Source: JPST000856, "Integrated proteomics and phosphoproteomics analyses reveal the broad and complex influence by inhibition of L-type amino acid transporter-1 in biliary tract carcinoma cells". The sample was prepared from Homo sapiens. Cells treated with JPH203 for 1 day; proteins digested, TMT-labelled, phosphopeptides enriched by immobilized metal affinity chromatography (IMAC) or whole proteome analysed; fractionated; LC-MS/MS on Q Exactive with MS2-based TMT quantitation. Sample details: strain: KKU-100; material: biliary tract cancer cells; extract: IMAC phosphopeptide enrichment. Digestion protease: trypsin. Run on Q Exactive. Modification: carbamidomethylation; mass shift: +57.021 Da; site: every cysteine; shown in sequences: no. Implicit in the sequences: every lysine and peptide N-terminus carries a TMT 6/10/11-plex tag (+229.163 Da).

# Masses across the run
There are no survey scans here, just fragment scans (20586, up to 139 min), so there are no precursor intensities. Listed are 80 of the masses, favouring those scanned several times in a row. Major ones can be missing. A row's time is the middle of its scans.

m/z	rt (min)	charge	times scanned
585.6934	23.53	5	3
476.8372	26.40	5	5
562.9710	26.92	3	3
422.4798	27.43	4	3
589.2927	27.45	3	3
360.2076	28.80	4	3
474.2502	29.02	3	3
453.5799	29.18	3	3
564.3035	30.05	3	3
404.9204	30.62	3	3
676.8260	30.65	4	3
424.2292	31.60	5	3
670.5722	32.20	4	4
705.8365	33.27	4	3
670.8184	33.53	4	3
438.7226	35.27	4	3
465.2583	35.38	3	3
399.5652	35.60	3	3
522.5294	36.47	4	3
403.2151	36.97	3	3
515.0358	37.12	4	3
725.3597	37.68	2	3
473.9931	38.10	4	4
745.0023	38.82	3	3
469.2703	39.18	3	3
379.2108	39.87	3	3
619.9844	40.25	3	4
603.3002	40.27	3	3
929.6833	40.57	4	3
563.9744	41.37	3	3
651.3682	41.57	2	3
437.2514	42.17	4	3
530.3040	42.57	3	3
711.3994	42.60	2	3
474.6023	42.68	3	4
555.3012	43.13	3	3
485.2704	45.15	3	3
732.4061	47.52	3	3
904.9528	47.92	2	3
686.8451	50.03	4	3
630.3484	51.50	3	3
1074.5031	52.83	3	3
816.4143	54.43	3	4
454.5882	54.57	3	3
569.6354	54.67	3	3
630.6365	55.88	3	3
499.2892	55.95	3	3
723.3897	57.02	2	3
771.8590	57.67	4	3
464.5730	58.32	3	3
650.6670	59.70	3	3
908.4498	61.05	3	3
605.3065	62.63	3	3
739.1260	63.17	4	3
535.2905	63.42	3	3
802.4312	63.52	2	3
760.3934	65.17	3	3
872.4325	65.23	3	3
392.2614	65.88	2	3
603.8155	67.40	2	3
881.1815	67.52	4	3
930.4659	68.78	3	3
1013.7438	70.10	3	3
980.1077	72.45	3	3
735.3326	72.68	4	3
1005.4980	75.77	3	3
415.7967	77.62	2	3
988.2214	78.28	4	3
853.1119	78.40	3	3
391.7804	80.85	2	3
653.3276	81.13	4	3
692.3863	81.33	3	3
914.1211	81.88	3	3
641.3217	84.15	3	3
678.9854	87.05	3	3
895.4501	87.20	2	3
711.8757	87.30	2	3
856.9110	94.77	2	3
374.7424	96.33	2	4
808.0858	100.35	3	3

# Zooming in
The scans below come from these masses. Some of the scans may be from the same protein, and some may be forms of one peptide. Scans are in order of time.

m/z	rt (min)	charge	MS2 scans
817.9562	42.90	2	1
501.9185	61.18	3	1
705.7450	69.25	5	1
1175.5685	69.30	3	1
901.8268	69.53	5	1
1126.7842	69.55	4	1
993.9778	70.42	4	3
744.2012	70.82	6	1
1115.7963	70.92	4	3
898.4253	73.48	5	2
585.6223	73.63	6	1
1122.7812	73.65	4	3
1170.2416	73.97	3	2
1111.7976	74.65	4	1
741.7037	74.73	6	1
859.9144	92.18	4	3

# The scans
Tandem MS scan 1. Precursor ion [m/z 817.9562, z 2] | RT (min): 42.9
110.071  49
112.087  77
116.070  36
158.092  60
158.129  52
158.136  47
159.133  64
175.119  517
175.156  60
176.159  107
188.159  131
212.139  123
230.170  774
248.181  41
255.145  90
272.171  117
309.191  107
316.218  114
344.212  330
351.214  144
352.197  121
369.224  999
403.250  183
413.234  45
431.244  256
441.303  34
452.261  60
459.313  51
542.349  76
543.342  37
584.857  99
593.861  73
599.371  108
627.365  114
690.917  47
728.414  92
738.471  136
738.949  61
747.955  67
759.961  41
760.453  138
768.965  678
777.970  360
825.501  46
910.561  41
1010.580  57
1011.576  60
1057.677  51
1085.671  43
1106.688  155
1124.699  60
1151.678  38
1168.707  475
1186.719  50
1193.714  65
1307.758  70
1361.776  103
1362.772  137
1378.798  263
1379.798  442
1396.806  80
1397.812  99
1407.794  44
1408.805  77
Proposed peptide: NSPVTKT[Phospho]PPR
Chance of being right: 99%
Fragment ions: 112.087 [imm. R-NH3], 158.092 [y1-NH3], 175.119 [y1], 230.170 [intact tag], 255.145 [y2-NH3], 272.171 [y2], 316.218 [a1], 344.212 [b1], 351.214 [y3-H2O], 352.197 [y3-NH3], 369.224 [y3], 403.250 [a2], 413.234 [b2-H2O], 431.244 [b2], 441.303 [int. TK-H2O], 452.261 [y4-H3PO4], 459.313 [int. TK], 543.342 [b6++], 584.857 [b7-H3PO4++], 599.371 [a4], 627.365 [b4], 728.414 [b5], 768.965 [precursor-H3PO4++], 910.561 [y6-H3PO4], 1057.677 [a6], 1085.671 [b6], 1106.688 [y8-H3PO4], 1168.707 [b7-H3PO4], 1193.714 [y9-H3PO4]

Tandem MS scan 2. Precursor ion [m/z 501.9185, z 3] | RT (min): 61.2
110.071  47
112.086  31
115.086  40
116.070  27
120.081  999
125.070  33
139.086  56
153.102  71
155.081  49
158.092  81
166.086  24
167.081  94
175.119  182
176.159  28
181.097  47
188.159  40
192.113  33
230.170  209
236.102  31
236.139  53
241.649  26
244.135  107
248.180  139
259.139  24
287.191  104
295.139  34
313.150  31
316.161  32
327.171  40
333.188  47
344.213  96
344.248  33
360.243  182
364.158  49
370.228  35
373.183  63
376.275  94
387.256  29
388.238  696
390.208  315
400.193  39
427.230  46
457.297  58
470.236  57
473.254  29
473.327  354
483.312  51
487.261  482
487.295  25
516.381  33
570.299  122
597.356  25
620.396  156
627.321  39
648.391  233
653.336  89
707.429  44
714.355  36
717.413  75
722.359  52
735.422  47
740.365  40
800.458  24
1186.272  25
Proposed peptide: GTLFSTT[Phospho]PGGTR
Chance of being right: 95%
Fragment ions: 112.086 [imm. R-NH3], 120.081 [imm. F], 155.081 [int. PG], 158.092 [y1-NH3], 175.119 [y1], 230.170 [intact tag], 244.135 [y5++], 259.139 [y2-NH3], 287.191 [b1], 313.150 [int. PGGT], 316.161 [y3-NH3], 333.188 [y3], 360.243 [a2], 370.228 [b2-H2O], 373.183 [y4-NH3], 388.238 [b2], 390.208 [y4], 470.236 [y5-NH3], 473.327 [a3], 483.312 [b3-H2O], 487.261 [y5], 570.299 [y6-H3PO4], 620.396 [a4], 648.391 [b4], 707.429 [a5], 717.413 [b5-H2O], 735.422 [b5]

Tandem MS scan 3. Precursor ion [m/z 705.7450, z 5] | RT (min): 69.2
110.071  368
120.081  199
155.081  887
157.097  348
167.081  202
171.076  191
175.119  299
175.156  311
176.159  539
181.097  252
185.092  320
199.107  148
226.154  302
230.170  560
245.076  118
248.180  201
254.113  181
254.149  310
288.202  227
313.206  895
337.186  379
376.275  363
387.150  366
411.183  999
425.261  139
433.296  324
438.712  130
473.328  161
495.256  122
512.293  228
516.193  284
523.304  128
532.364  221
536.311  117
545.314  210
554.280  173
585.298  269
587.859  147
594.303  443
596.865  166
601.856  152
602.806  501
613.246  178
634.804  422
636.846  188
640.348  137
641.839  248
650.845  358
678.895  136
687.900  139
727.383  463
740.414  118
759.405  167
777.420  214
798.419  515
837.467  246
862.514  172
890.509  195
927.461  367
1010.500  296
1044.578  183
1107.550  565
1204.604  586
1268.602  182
Proposed peptide: T[Phospho]PPRDLPTIPGVTSPSSDEPPM[Oxidation]EASQSHLR
Chance of being right: 99%
Fragment ions: 110.071 [imm. H], 175.119 [y1], 230.170 [intact tag], 254.149 [int. PGV], 288.202 [y2], 387.150 [int. PSSD], 411.183 [b1], 425.261 [y3], 438.712 [b5++], 495.256 [b6++], 512.293 [y4], 516.193 [int. PSSDE], 545.314 [b8-H3PO4++], 585.298 [b8-H2O++], 594.303 [b8++], 601.856 [b9-H3PO4++], 602.806 [y11-CH4SO++], 613.246 [int. PSSDEP], 634.804 [y11++], 640.348 [y5], 641.839 [b9-H2O++], 650.845 [b9++], 678.895 [b11-H3PO4++], 727.383 [y6], 777.420 [b12++], 798.419 [y7], 927.461 [y8], 1010.500 [y9-CH4SO], 1107.550 [y10-CH4SO], 1204.604 [y11-CH4SO], 1268.602 [y11]

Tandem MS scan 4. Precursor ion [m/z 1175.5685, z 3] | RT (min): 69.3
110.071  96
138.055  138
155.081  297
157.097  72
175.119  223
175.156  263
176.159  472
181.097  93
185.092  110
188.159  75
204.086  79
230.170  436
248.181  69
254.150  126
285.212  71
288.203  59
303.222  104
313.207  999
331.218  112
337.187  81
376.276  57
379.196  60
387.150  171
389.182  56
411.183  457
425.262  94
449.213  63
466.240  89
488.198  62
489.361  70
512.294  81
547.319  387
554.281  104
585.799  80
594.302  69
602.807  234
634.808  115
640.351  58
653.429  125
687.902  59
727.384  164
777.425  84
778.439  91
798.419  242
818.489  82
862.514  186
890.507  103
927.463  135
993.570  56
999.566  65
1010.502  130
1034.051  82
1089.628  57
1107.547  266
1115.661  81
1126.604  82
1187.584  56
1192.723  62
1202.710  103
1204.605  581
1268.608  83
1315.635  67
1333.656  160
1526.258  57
Same neutral mass as scan 3, in a different charge state and at about the same time. The peaks in common include that scan's y3, y4, y5, y6, y7, y8, y11 and y11++.
Proposed peptide: T[Phospho]PPRDLPTIPGVTSPSSDEPPM[Oxidation]EASQSHLR
Chance of being right: 90%
Fragment ions: 110.071 [imm. H], 175.119 [y1], 230.170 [intact tag], 254.150 [int. PGV], 288.203 [y2], 387.150 [int. PSSD], 411.183 [b1], 425.262 [y3], 466.240 [int. PPRD], 512.294 [y4], 594.302 [b8++], 602.807 [y11-CH4SO++], 634.808 [y11++], 640.351 [y5], 727.384 [y6], 778.439 [b5-H3PO4], 798.419 [y7], 927.463 [y8], 1010.502 [y9-CH4SO], 1089.628 [b8-H3PO4], 1107.547 [y10-CH4SO], 1202.710 [b9-H3PO4], 1204.605 [y11-CH4SO], 1268.608 [y11], 1333.656 [y12-CH4SO]

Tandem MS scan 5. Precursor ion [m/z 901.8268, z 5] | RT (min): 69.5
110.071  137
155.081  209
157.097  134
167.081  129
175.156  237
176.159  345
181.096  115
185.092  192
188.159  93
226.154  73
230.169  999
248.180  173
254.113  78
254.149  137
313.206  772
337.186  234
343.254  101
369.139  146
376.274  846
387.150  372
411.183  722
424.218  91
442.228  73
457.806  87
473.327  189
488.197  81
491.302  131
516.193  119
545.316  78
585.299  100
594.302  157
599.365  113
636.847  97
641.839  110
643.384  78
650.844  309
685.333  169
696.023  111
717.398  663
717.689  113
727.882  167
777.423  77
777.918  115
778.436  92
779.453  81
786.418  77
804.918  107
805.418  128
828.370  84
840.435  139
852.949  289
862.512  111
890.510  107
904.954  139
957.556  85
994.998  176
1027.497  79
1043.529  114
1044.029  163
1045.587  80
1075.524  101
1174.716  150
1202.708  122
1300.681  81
Proposed peptide: T[Phospho]PPRDLPTIPGVTSPSSDEPPM[Oxidation]EASQSHLRNS[Phospho]PEDK via the M+1 peak
Chance of being right: 75%
Next best: T[Phospho]PPRDLPTIPGVTSPSSDEPPM[Oxidation]EASQS[Phospho]HLRNSPEDK via the M+1 peak 5%; T[Phospho]PPRDLPTIPGVTSPSSDEPPM[Oxidation]EAS[Phospho]QSHLRNSPEDK via the M+1 peak 5%
Fragment ions, assuming the first: 110.071 [imm. H], 230.169 [intact tag], 254.149 [int. PGV], 376.274 [y1], 387.150 [int. PSSD], 411.183 [b1], 442.228 [int. PGVTS], 491.302 [y2], 516.193 [int. PSSDE], 545.316 [b8-H3PO4++], 585.299 [b8-H2O++], 594.302 [b8++], 641.839 [b9-H2O++], 650.844 [b9++], 717.398 [y4], 727.882 [b11++], 777.423 [b12++], 777.918 [b12++ M+1], 778.436 [b5-H3PO4], 786.418 [y5-H3PO4], 804.918 [y12-H3PO4++], 805.418 [y12-H3PO4++ M+1], 840.435 [y13-H3PO4++], 904.954 [y14-H3PO4++], 1075.524 [y17-H3PO4++], 1202.708 [b9-H3PO4], 1300.681 [b9]

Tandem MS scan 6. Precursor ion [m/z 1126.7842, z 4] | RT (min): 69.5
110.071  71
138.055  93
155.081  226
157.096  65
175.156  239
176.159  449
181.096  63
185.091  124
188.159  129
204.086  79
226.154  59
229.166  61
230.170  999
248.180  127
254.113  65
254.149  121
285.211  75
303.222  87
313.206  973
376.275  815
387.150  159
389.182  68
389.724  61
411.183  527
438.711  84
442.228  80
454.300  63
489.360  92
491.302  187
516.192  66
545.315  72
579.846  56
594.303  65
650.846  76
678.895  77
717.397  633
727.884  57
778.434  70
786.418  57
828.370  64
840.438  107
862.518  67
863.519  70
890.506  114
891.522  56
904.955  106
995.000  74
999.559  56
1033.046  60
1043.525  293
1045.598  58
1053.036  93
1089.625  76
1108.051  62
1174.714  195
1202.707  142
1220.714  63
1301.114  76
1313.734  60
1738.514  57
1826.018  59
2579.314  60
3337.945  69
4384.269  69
Against scan 3, the neutral mass is about 979.42 Da heavier. Shared peaks include that scan's b1, b5++, b8++ and b9++.
Proposed peptide: T[Phospho]PPRDLPTIPGVTSPSSDEPPM[Oxidation]EASQSHLRNS[Phospho]PEDK
Chance of being right: 80%
Next best: T[Phospho]PPRDLPTIPGVTSPSSDEPPM[Oxidation]EASQS[Phospho]HLRNSPEDK 5%
Fragment ions, assuming the first: 110.071 [imm. H], 230.170 [intact tag], 254.149 [int. PGV], 376.275 [y1], 387.150 [int. PSSD], 389.724 [b5-H3PO4++], 411.183 [b1], 438.711 [b5++], 442.228 [int. PGVTS], 491.302 [y2], 516.192 [int. PSSDE], 545.315 [b8-H3PO4++], 594.303 [b8++], 650.846 [b9++], 678.895 [b11-H3PO4++], 717.397 [y4], 727.884 [b11++], 778.434 [b5-H3PO4], 786.418 [y5-H3PO4], 840.438 [y13-H3PO4++], 891.522 [b6-H3PO4], 904.955 [y14-H3PO4++], 1089.625 [b8-H3PO4], 1202.707 [b9-H3PO4]

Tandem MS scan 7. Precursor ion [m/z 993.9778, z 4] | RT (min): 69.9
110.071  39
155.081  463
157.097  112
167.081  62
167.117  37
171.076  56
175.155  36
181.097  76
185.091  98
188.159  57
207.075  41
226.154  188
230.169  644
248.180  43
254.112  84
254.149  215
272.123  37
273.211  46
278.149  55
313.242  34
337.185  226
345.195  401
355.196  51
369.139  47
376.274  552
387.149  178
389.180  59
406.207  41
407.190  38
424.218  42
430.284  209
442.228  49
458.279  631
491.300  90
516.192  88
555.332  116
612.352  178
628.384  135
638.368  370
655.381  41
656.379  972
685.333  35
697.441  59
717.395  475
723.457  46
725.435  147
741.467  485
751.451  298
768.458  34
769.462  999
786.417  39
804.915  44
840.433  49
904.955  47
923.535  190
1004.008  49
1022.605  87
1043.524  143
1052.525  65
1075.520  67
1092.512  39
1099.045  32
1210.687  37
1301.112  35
Proposed peptide: DLPTIPGVTSPSSDEPPM[Oxidation]EASQSHLRNS[Phospho]PEDK
Chance of being right: 80%
Next best: DLPTIPGVTSPSSDEPPM[Oxidation]EASQS[Phospho]HLRNSPEDK 10%; DLPTIPGVTSPSSDEPPM[Oxidation]EAS[Phospho]QSHLRNSPEDK 10%
Fragment ions, assuming the first: 110.071 [imm. H], 155.081 [int. PG], 157.097 [int. GV], 167.081 [int. SP-H2O], 185.091 [int. SP], 230.169 [intact tag], 254.112 [int. SPS-H2O], 254.149 [int. PGV], 272.123 [int. SPS], 345.195 [b1], 355.196 [int. PGVT], 376.274 [y1], 387.149 [int. PSSD], 430.284 [a2], 442.228 [int. PGVTS], 458.279 [b2], 491.300 [y2], 516.192 [int. PSSDE], 555.332 [b3], 628.384 [a4], 638.368 [b4-H2O], 656.379 [b4], 717.395 [y4], 741.467 [a5], 751.451 [b5-H2O], 769.462 [b5], 786.417 [y5-H3PO4], 804.915 [y12-H3PO4++], 840.433 [y13-H3PO4++], 904.955 [y14-H3PO4++], 923.535 [b7], 1022.605 [b8], 1075.520 [y17-H3PO4++], 1210.687 [b10]

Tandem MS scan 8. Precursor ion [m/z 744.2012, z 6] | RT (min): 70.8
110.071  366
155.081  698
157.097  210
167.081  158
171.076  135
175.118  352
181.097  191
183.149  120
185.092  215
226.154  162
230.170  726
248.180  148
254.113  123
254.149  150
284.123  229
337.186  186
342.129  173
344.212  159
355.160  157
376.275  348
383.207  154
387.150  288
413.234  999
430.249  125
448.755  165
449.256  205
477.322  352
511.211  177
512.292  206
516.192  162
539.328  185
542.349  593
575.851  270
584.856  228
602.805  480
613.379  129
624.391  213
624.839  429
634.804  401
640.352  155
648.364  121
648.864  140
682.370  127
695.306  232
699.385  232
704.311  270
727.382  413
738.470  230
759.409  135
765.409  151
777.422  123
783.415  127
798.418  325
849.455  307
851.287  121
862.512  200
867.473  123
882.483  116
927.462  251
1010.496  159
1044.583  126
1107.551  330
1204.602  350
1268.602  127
Proposed peptide: NS[Phospho]PVTKT[Phospho]PPRDLPTIPGVTSPSSDEPPM[Oxidation]EASQSHLR
Chance of being right: 35%
Next best: NS[Phospho]PVTKTPPRDLPTIPGVTS[Phospho]PSSDEPPM[Oxidation]EASQSHLR 15%; NS[Phospho]PVTKTPPRDLPTIPGVTSPSS[Phospho]DEPPM[Oxidation]EASQSHLR 10%; NS[Phospho]PVTKTPPRDLPTIPGVTSPS[Phospho]SDEPPM[Oxidation]EASQSHLR 5%
Fragment ions, assuming the first: 110.071 [imm. H], 175.118 [y1], 230.170 [intact tag], 254.149 [int. PGV], 342.129 [int. DEP], 344.212 [b1], 387.150 [int. PSSD], 413.234 [b2-H3PO4], 511.211 [b2], 512.292 [y4], 516.192 [int. PSSDE], 602.805 [y11-CH4SO++], 624.839 [b7-H3PO4++], 634.804 [y11++], 640.352 [y5], 727.382 [y6], 798.418 [y7], 927.462 [y8], 1010.496 [y9-CH4SO], 1107.551 [y10-CH4SO], 1204.602 [y11-CH4SO], 1268.602 [y11]

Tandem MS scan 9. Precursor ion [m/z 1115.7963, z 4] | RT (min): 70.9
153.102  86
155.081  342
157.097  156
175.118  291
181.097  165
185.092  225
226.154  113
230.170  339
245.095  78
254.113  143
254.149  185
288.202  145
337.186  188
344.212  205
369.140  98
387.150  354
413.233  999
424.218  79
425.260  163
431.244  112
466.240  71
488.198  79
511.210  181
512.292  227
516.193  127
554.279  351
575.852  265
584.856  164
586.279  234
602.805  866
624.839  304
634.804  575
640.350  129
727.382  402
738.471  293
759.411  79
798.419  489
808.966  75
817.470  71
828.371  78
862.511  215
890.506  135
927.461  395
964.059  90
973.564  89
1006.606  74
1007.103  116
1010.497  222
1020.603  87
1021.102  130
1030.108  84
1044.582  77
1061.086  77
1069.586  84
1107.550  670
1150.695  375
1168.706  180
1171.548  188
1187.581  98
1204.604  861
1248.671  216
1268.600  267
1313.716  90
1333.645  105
Proposed peptide: NS[Phospho]PVTKTPPRDLPT[Phospho]IPGVTSPSSDEPPM[Oxidation]EASQSHLR
Chance of being right: 25%
Next best: NS[Phospho]PVTKTPPRDLPTIPGVTS[Phospho]PSSDEPPM[Oxidation]EASQSHLR 20%; NS[Phospho]PVTKTPPRDLPTIPGVTSPSS[Phospho]DEPPM[Oxidation]EASQSHLR 15%; NS[Phospho]PVTKTPPRDLPTIPGVTSPS[Phospho]SDEPPM[Oxidation]EASQSHLR 10%
Fragment ions, assuming the first: 155.081 [int. PG], 157.097 [int. GV], 175.118 [y1], 185.092 [int. SP], 230.170 [intact tag], 245.095 [int. PM[Oxidation]], 254.149 [int. PGV], 288.202 [y2], 344.212 [b1], 387.150 [int. PSSD], 413.233 [b2-H3PO4], 425.260 [y3], 466.240 [int. PPRD], 511.210 [b2], 512.292 [y4], 516.193 [int. PSSDE], 554.279 [y10-CH4SO++], 584.856 [b7-H3PO4++], 586.279 [y10++], 602.805 [y11-CH4SO++], 624.839 [b7-H2O++], 634.804 [y11++], 640.350 [y5], 727.382 [y6], 798.419 [y7], 817.470 [b11-H3PO4++], 927.461 [y8], 1010.497 [y9-CH4SO], 1069.586 [b15-H3PO4++], 1107.550 [y10-CH4SO], 1168.706 [b7-H3PO4], 1171.548 [y10], 1204.604 [y11-CH4SO], 1248.671 [b7-H2O], 1268.600 [y11], 1333.645 [y12-CH4SO]

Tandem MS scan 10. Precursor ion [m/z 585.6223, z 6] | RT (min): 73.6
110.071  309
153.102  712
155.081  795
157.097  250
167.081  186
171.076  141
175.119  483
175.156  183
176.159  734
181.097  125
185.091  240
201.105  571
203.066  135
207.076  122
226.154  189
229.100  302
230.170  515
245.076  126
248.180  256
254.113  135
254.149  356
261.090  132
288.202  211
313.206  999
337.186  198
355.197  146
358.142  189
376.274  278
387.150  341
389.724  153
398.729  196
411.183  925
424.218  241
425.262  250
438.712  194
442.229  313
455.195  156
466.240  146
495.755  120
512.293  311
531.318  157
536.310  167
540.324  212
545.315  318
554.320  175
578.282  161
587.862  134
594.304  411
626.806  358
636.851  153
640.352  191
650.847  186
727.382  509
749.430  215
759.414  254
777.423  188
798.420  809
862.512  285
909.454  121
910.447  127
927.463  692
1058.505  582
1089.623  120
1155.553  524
Relative to scan 4, this peptide measures about 15.99 Da lighter. The peaks in common include that scan's y1, y2, y3, y4, y5, y6, y7 and y8. Moved by the same mass, divided by the ion's charge: scan 4's y11++ to 626.806.
Proposed peptide: T[Phospho]PPRDLPTIPGVTSPSSDEPPMEASQSHLR
Chance of being right: 99%
Fragment ions: 110.071 [imm. H], 155.081 [int. PG], 157.097 [int. GV], 167.081 [int. SP-H2O], 175.119 [y1], 185.091 [int. SP], 201.105 [int. PM-CO], 203.066 [int. SD], 229.100 [int. PM], 230.170 [intact tag], 245.076 [int. DE], 254.149 [int. PGV], 261.090 [int. ME], 288.202 [y2], 355.197 [int. PGVT], 358.142 [int. PME], 387.150 [int. PSSD], 389.724 [b5-H3PO4++], 411.183 [b1], 425.262 [y3], 438.712 [b5++], 442.229 [int. PGVTS], 455.195 [int. EPPM], 466.240 [int. PPRD], 512.293 [y4], 545.315 [b8-H3PO4++], 578.282 [y10++], 594.304 [b8++], 626.806 [y11++], 640.352 [y5], 650.847 [b9++], 727.382 [y6], 777.423 [b12++], 798.420 [y7], 909.454 [y8-H2O], 927.463 [y8], 1058.505 [y9], 1089.623 [b8-H3PO4], 1155.553 [y10]

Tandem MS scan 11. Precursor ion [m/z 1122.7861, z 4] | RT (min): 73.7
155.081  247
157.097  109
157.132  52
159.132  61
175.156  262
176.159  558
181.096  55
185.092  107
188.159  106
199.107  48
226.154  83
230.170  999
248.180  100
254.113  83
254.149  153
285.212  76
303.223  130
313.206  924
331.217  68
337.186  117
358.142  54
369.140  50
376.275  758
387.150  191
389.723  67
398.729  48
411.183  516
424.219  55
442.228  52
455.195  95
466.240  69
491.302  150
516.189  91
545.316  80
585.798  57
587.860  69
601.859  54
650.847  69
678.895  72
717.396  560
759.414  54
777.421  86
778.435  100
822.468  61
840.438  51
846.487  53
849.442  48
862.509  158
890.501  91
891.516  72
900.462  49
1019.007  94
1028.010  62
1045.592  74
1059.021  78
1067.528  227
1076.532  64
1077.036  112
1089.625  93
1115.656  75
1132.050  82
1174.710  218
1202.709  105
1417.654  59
Relative to scan 10, this peptide measures about 979.43 Da heavier. Shared peaks include that scan's b1, b9++ and b12++.
Proposed peptide: T[Phospho]PPRDLPTIPGVTSPSSDEPPMEASQSHLRNS[Phospho]PEDK
Chance of being right: 80%
Next best: T[Phospho]PPRDLPTIPGVTSPSSDEPPMEASQS[Phospho]HLRNSPEDK 5%
Fragment ions, assuming the first: 230.170 [intact tag], 254.149 [int. PGV], 358.142 [int. PME], 376.275 [y1], 387.150 [int. PSSD], 389.723 [b5-H3PO4++], 411.183 [b1], 442.228 [int. PGVTS], 455.195 [int. EPPM], 466.240 [int. PPRD], 491.302 [y2], 516.189 [int. PSSDE], 545.316 [b8-H3PO4++], 601.859 [b9-H3PO4++], 650.847 [b9++], 678.895 [b11-H3PO4++], 717.396 [y4], 777.421 [b12++], 778.435 [b5-H3PO4], 822.468 [b14-H3PO4++], 840.438 [y13-H3PO4++], 891.516 [b6-H3PO4], 900.462 [y6-H3PO4], 1019.007 [y16-H3PO4++], 1067.528 [y17-H3PO4++], 1089.625 [b8-H3PO4], 1132.050 [y18-H3PO4++], 1202.709 [b9-H3PO4]

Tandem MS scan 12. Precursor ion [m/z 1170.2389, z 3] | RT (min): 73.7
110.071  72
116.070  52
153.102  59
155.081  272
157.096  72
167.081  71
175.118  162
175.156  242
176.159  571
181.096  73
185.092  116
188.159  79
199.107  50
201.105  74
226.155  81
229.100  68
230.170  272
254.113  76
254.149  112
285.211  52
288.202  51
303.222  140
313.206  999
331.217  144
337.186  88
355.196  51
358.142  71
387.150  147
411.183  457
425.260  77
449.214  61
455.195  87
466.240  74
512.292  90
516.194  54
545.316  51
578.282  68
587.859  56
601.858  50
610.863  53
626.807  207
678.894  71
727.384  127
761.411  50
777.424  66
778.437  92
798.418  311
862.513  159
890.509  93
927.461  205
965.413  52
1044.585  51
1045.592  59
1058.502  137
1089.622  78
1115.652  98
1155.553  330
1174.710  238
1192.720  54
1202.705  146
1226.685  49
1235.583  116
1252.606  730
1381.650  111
Same neutral mass as scan 10, at another charge and at about the same time. Recurring here: scan 10's y4, y6, y7, y8, y9, y10, y10++ and y11++.
Proposed peptide: T[Phospho]PPRDLPTIPGVTSPSSDEPPMEASQSHLR
Chance of being right: 98%
Fragment ions: 110.071 [imm. H], 155.081 [int. PG], 157.096 [int. GV], 167.081 [int. SP-H2O], 175.118 [y1], 181.096 [int. PT-H2O], 185.092 [int. SP], 199.107 [int. PT], 201.105 [int. PM-CO], 229.100 [int. PM], 230.170 [intact tag], 254.149 [int. PGV], 288.202 [y2], 355.196 [int. PGVT], 358.142 [int. PME], 387.150 [int. PSSD], 411.183 [b1], 425.260 [y3], 455.195 [int. EPPM], 466.240 [int. PPRD], 512.292 [y4], 516.194 [int. PSSDE], 545.316 [b8-H3PO4++], 578.282 [y10++], 601.858 [b9-H3PO4++], 626.807 [y11++], 678.894 [b11-H3PO4++], 727.384 [y6], 778.437 [b5-H3PO4], 798.418 [y7], 927.461 [y8], 1058.502 [y9], 1089.622 [b8-H3PO4], 1155.553 [y10], 1202.705 [b9-H3PO4], 1235.583 [y11-NH3], 1252.606 [y11], 1381.650 [y12]

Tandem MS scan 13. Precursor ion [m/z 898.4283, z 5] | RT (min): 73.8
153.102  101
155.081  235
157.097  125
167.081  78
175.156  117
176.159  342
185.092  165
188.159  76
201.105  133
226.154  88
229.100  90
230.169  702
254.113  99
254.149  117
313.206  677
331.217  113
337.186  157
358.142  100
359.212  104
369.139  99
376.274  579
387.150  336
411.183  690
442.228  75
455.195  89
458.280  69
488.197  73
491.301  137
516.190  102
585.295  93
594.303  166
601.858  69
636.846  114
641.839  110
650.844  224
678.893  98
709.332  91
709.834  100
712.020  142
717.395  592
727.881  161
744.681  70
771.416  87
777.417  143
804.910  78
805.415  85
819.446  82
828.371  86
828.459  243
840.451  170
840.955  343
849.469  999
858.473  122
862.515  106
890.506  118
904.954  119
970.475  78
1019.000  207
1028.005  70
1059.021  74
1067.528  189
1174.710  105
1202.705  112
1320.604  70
Against scan 10, this peptide measures about 979.41 Da heavier. Shared peaks include that scan's b1, b8++, b9++ and b12++.
Proposed peptide: T[Phospho]PPRDLPTIPGVTSPSSDEPPMEASQSHLRNS[Phospho]PEDK
Chance of being right: 65%
Next best: T[Phospho]PPRDLPTIPGVTSPSSDEPPMEASQS[Phospho]HLRNSPEDK 15%; T[Phospho]PPRDLPTIPGVTSPSSDEPPMEAS[Phospho]QSHLRNSPEDK 10%
Fragment ions, assuming the first: 230.169 [intact tag], 254.149 [int. PGV], 358.142 [int. PME], 376.274 [y1], 387.150 [int. PSSD], 411.183 [b1], 442.228 [int. PGVTS], 455.195 [int. EPPM], 491.301 [y2], 516.190 [int. PSSDE], 585.295 [b8-H2O++], 594.303 [b8++], 601.858 [b9-H3PO4++], 641.839 [b9-H2O++], 650.844 [b9++], 678.893 [b11-H3PO4++], 717.395 [y4], 727.881 [b11++], 744.681 [y17+++], 777.417 [b12++], 804.910 [y12-H3PO4++], 805.415 [y12-H3PO4++ M+1], 904.954 [y14-H3PO4++], 970.475 [y15-H3PO4++], 1019.000 [y16-H3PO4++], 1067.528 [y17-H3PO4++], 1202.705 [b9-H3PO4]

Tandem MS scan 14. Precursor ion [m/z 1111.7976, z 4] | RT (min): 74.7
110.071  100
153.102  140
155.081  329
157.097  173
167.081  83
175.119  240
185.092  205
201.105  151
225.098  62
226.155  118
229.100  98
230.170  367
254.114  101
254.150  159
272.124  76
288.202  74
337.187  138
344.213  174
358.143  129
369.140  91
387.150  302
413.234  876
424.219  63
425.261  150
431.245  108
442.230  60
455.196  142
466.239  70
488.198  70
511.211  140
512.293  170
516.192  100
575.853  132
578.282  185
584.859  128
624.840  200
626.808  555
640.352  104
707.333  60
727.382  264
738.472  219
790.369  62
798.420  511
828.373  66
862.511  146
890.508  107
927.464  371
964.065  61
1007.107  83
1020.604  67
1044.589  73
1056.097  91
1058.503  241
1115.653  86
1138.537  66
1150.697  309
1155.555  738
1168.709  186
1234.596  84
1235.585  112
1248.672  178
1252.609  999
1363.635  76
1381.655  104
Proposed peptide: NS[Phospho]PVTKT[Phospho]PPRDLPTIPGVTSPSSDEPPMEASQSHLR
Chance of being right: 20%
Next best: NS[Phospho]PVTKTPPRDLPTIPGVTS[Phospho]PSSDEPPMEASQSHLR 20%; NS[Phospho]PVT[Phospho]KTPPRDLPTIPGVTSPSSDEPPMEASQSHLR 10%; NS[Phospho]PVTKTPPRDLPTIPGVTSPSS[Phospho]DEPPMEASQSHLR 10%
Fragment ions, assuming the first: 110.071 [imm. H], 155.081 [int. PG], 157.097 [int. GV], 167.081 [int. SP-H2O], 175.119 [y1], 185.092 [int. SP], 201.105 [int. PM-CO], 225.098 [int. SH], 229.100 [int. PM], 230.170 [intact tag], 254.114 [int. SPS-H2O], 254.150 [int. PGV], 272.124 [int. SPS], 288.202 [y2], 344.213 [b1], 358.143 [int. PME], 387.150 [int. PSSD], 413.234 [b2-H3PO4], 425.261 [y3], 442.230 [int. PGVTS], 455.196 [int. EPPM], 466.239 [int. PPRD], 511.211 [b2], 512.293 [y4], 516.192 [int. PSSDE], 578.282 [y10++], 624.840 [b7-H3PO4++], 626.808 [y11++], 640.352 [y5], 707.333 [b4], 727.382 [y6], 790.369 [b5-H2O], 798.420 [y7], 927.464 [y8], 1058.503 [y9], 1138.537 [y10-NH3], 1155.555 [y10], 1234.596 [y11-H2O], 1235.585 [y11-NH3], 1248.672 [b7-H3PO4], 1252.609 [y11], 1363.635 [y12-H2O], 1381.655 [y12]

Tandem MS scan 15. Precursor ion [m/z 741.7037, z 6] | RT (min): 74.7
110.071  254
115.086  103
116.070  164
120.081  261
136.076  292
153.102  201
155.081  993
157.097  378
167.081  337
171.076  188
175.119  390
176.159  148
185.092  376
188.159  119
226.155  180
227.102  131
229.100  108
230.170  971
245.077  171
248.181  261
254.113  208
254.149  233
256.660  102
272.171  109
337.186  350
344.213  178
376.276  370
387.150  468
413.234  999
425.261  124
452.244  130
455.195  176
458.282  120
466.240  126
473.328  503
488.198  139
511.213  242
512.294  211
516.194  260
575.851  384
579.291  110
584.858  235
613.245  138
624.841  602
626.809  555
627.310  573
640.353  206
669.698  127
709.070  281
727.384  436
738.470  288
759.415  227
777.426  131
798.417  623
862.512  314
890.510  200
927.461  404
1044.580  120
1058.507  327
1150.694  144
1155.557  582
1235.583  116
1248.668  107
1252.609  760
Proposed peptide: NS[Phospho]PVTKT[Phospho]PPRDLPTIPGVTSPSSDEPPMEASQSHLR via the M+1 peak
Chance of being right: 50%
Next best: NS[Phospho]PVT[Phospho]KTPPRDLPTIPGVTSPSSDEPPMEASQSHLR via the M+1 peak 10%; NS[Phospho]PVTKTPPRDLPTIPGVTS[Phospho]PSSDEPPMEASQSHLR via the M+1 peak 10%
Fragment ions, assuming the first: 110.071 [imm. H], 175.119 [y1], 230.170 [intact tag], 254.149 [int. PGV], 344.213 [b1], 387.150 [int. PSSD], 413.234 [b2-H3PO4], 425.261 [y3], 455.195 [int. EPPM], 466.240 [int. PPRD], 511.213 [b2], 512.294 [y4], 516.194 [int. PSSDE], 613.245 [int. PSSDEP], 624.841 [b7-H3PO4++], 626.809 [y11++], 627.310 [y11++ M+1], 640.353 [y5], 727.384 [y6], 798.417 [y7], 927.461 [y8], 1058.507 [y9], 1155.557 [y10], 1235.583 [y11-NH3], 1248.668 [b7-H3PO4], 1252.609 [y11]

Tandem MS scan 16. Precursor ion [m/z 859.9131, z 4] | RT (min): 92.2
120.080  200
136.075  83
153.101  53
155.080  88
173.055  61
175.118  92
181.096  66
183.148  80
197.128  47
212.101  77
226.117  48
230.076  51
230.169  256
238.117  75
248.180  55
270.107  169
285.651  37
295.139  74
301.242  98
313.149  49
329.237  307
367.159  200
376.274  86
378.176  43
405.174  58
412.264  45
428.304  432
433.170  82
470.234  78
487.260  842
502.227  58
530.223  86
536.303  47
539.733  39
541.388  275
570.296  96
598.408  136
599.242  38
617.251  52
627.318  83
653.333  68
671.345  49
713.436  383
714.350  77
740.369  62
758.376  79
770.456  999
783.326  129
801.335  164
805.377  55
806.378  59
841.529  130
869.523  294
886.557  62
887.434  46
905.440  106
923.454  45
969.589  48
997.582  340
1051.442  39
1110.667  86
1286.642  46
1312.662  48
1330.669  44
Proposed peptide: VVLGDGVQLPPGDYSTT[Phospho]PGGTLFSTT[Phospho]PGGTR
Chance of being right: 50%
Next best: VVLGDGVQLPPGDY[Phospho]STTPGGTLFSTT[Phospho]PGGTR 15%; VVLGDGVQLPPGDYS[Phospho]TTPGGTLFSTT[Phospho]PGGTR 10%; VVLGDGVQLPPGDYST[Phospho]TPGGTLFSTT[Phospho]PGGTR 10%
Fragment ions, assuming the first: 120.080 [imm. F], 136.075 [imm. Y], 155.080 [int. PG], 173.055 [int. GD], 175.118 [y1], 212.101 [int. PGG], 230.076 [int. GDG], 230.169 [intact tag], 270.107 [int. PGD], 285.651 [y6-H3PO4++], 301.242 [a1], 313.149 [int. PGGT], 329.237 [b1], 367.159 [int. PPGD], 428.304 [b2], 433.170 [int. PGDY], 470.234 [y5-NH3], 487.260 [y5], 530.223 [int. PPGDY], 541.388 [b3], 570.296 [y6-H3PO4], 598.408 [b4], 617.251 [int. PPGDYS], 671.345 [y7-H3PO4], 713.436 [b5], 758.376 [y8-H3PO4], 770.456 [b6], 841.529 [a7], 869.523 [b7], 905.440 [y9-H3PO4], 969.589 [a8], 997.582 [b8], 1110.667 [b9], 1330.669 [y14-H3PO4]

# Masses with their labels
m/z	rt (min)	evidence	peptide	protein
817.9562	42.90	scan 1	NSPVTKT[Phospho]PPR	EIF4EBP1
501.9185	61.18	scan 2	GTLFSTT[Phospho]PGGTR	EIF4EBP1 (or a close relative)
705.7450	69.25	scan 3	T[Phospho]PPRDLPTIPGVTSPSSDEPPM[Oxidation]EASQSHLR	EIF4EBP1
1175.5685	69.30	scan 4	T[Phospho]PPRDLPTIPGVTSPSSDEPPM[Oxidation]EASQSHLR	EIF4EBP1
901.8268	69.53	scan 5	T[Phospho]PPRDLPTIPGVTSPSSDEPPM[Oxidation]EASQSHLRNS[Phospho]PEDK via the M+1 peak (site uncertain)	EIF4EBP1
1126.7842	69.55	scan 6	T[Phospho]PPRDLPTIPGVTSPSSDEPPM[Oxidation]EASQSHLRNS[Phospho]PEDK (site uncertain)	EIF4EBP1
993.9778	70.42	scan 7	DLPTIPGVTSPSSDEPPM[Oxidation]EASQSHLRNS[Phospho]PEDK (site uncertain)	EIF4EBP1
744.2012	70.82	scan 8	NS[Phospho]PVTKT[Phospho]PPRDLPTIPGVTSPSSDEPPM[Oxidation]EASQSHLR (only a guess)	EIF4EBP1, if the peptide is right
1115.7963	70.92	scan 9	NS[Phospho]PVTKTPPRDLPT[Phospho]IPGVTSPSSDEPPM[Oxidation]EASQSHLR (only a guess)	EIF4EBP1, if the peptide is right
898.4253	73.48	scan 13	T[Phospho]PPRDLPTIPGVTSPSSDEPPMEASQSHLRNS[Phospho]PEDK (site uncertain)	EIF4EBP1
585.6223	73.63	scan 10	T[Phospho]PPRDLPTIPGVTSPSSDEPPMEASQSHLR	EIF4EBP1
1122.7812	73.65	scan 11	T[Phospho]PPRDLPTIPGVTSPSSDEPPMEASQSHLRNS[Phospho]PEDK (site uncertain)	EIF4EBP1
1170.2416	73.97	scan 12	T[Phospho]PPRDLPTIPGVTSPSSDEPPMEASQSHLR	EIF4EBP1
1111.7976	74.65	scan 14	NS[Phospho]PVTKT[Phospho]PPRDLPTIPGVTSPSSDEPPMEASQSHLR (only a guess)	EIF4EBP1, if the peptide is right
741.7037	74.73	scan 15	NS[Phospho]PVTKT[Phospho]PPRDLPTIPGVTSPSSDEPPMEASQSHLR via the M+1 peak (only a guess)	EIF4EBP1, if the peptide is right
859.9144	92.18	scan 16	VVLGDGVQLPPGDYSTT[Phospho]PGGTLFSTT[Phospho]PGGTR (site uncertain)	EIF4EBP1

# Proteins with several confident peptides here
- Scans 1, 2, 3, 4, 5, 6, 7, 10, 11, 12, 13 and 16: 6 peptides of Eukaryotic translation initiation factor 4E-binding protein 1 (EIF4EBP1, Q13541). These scans cover residues 21-51 and 64-105 of its 118 residues. 1 of the peptides could also come from a close relative. Scans 8, 9, 14 and 15 may belong here too.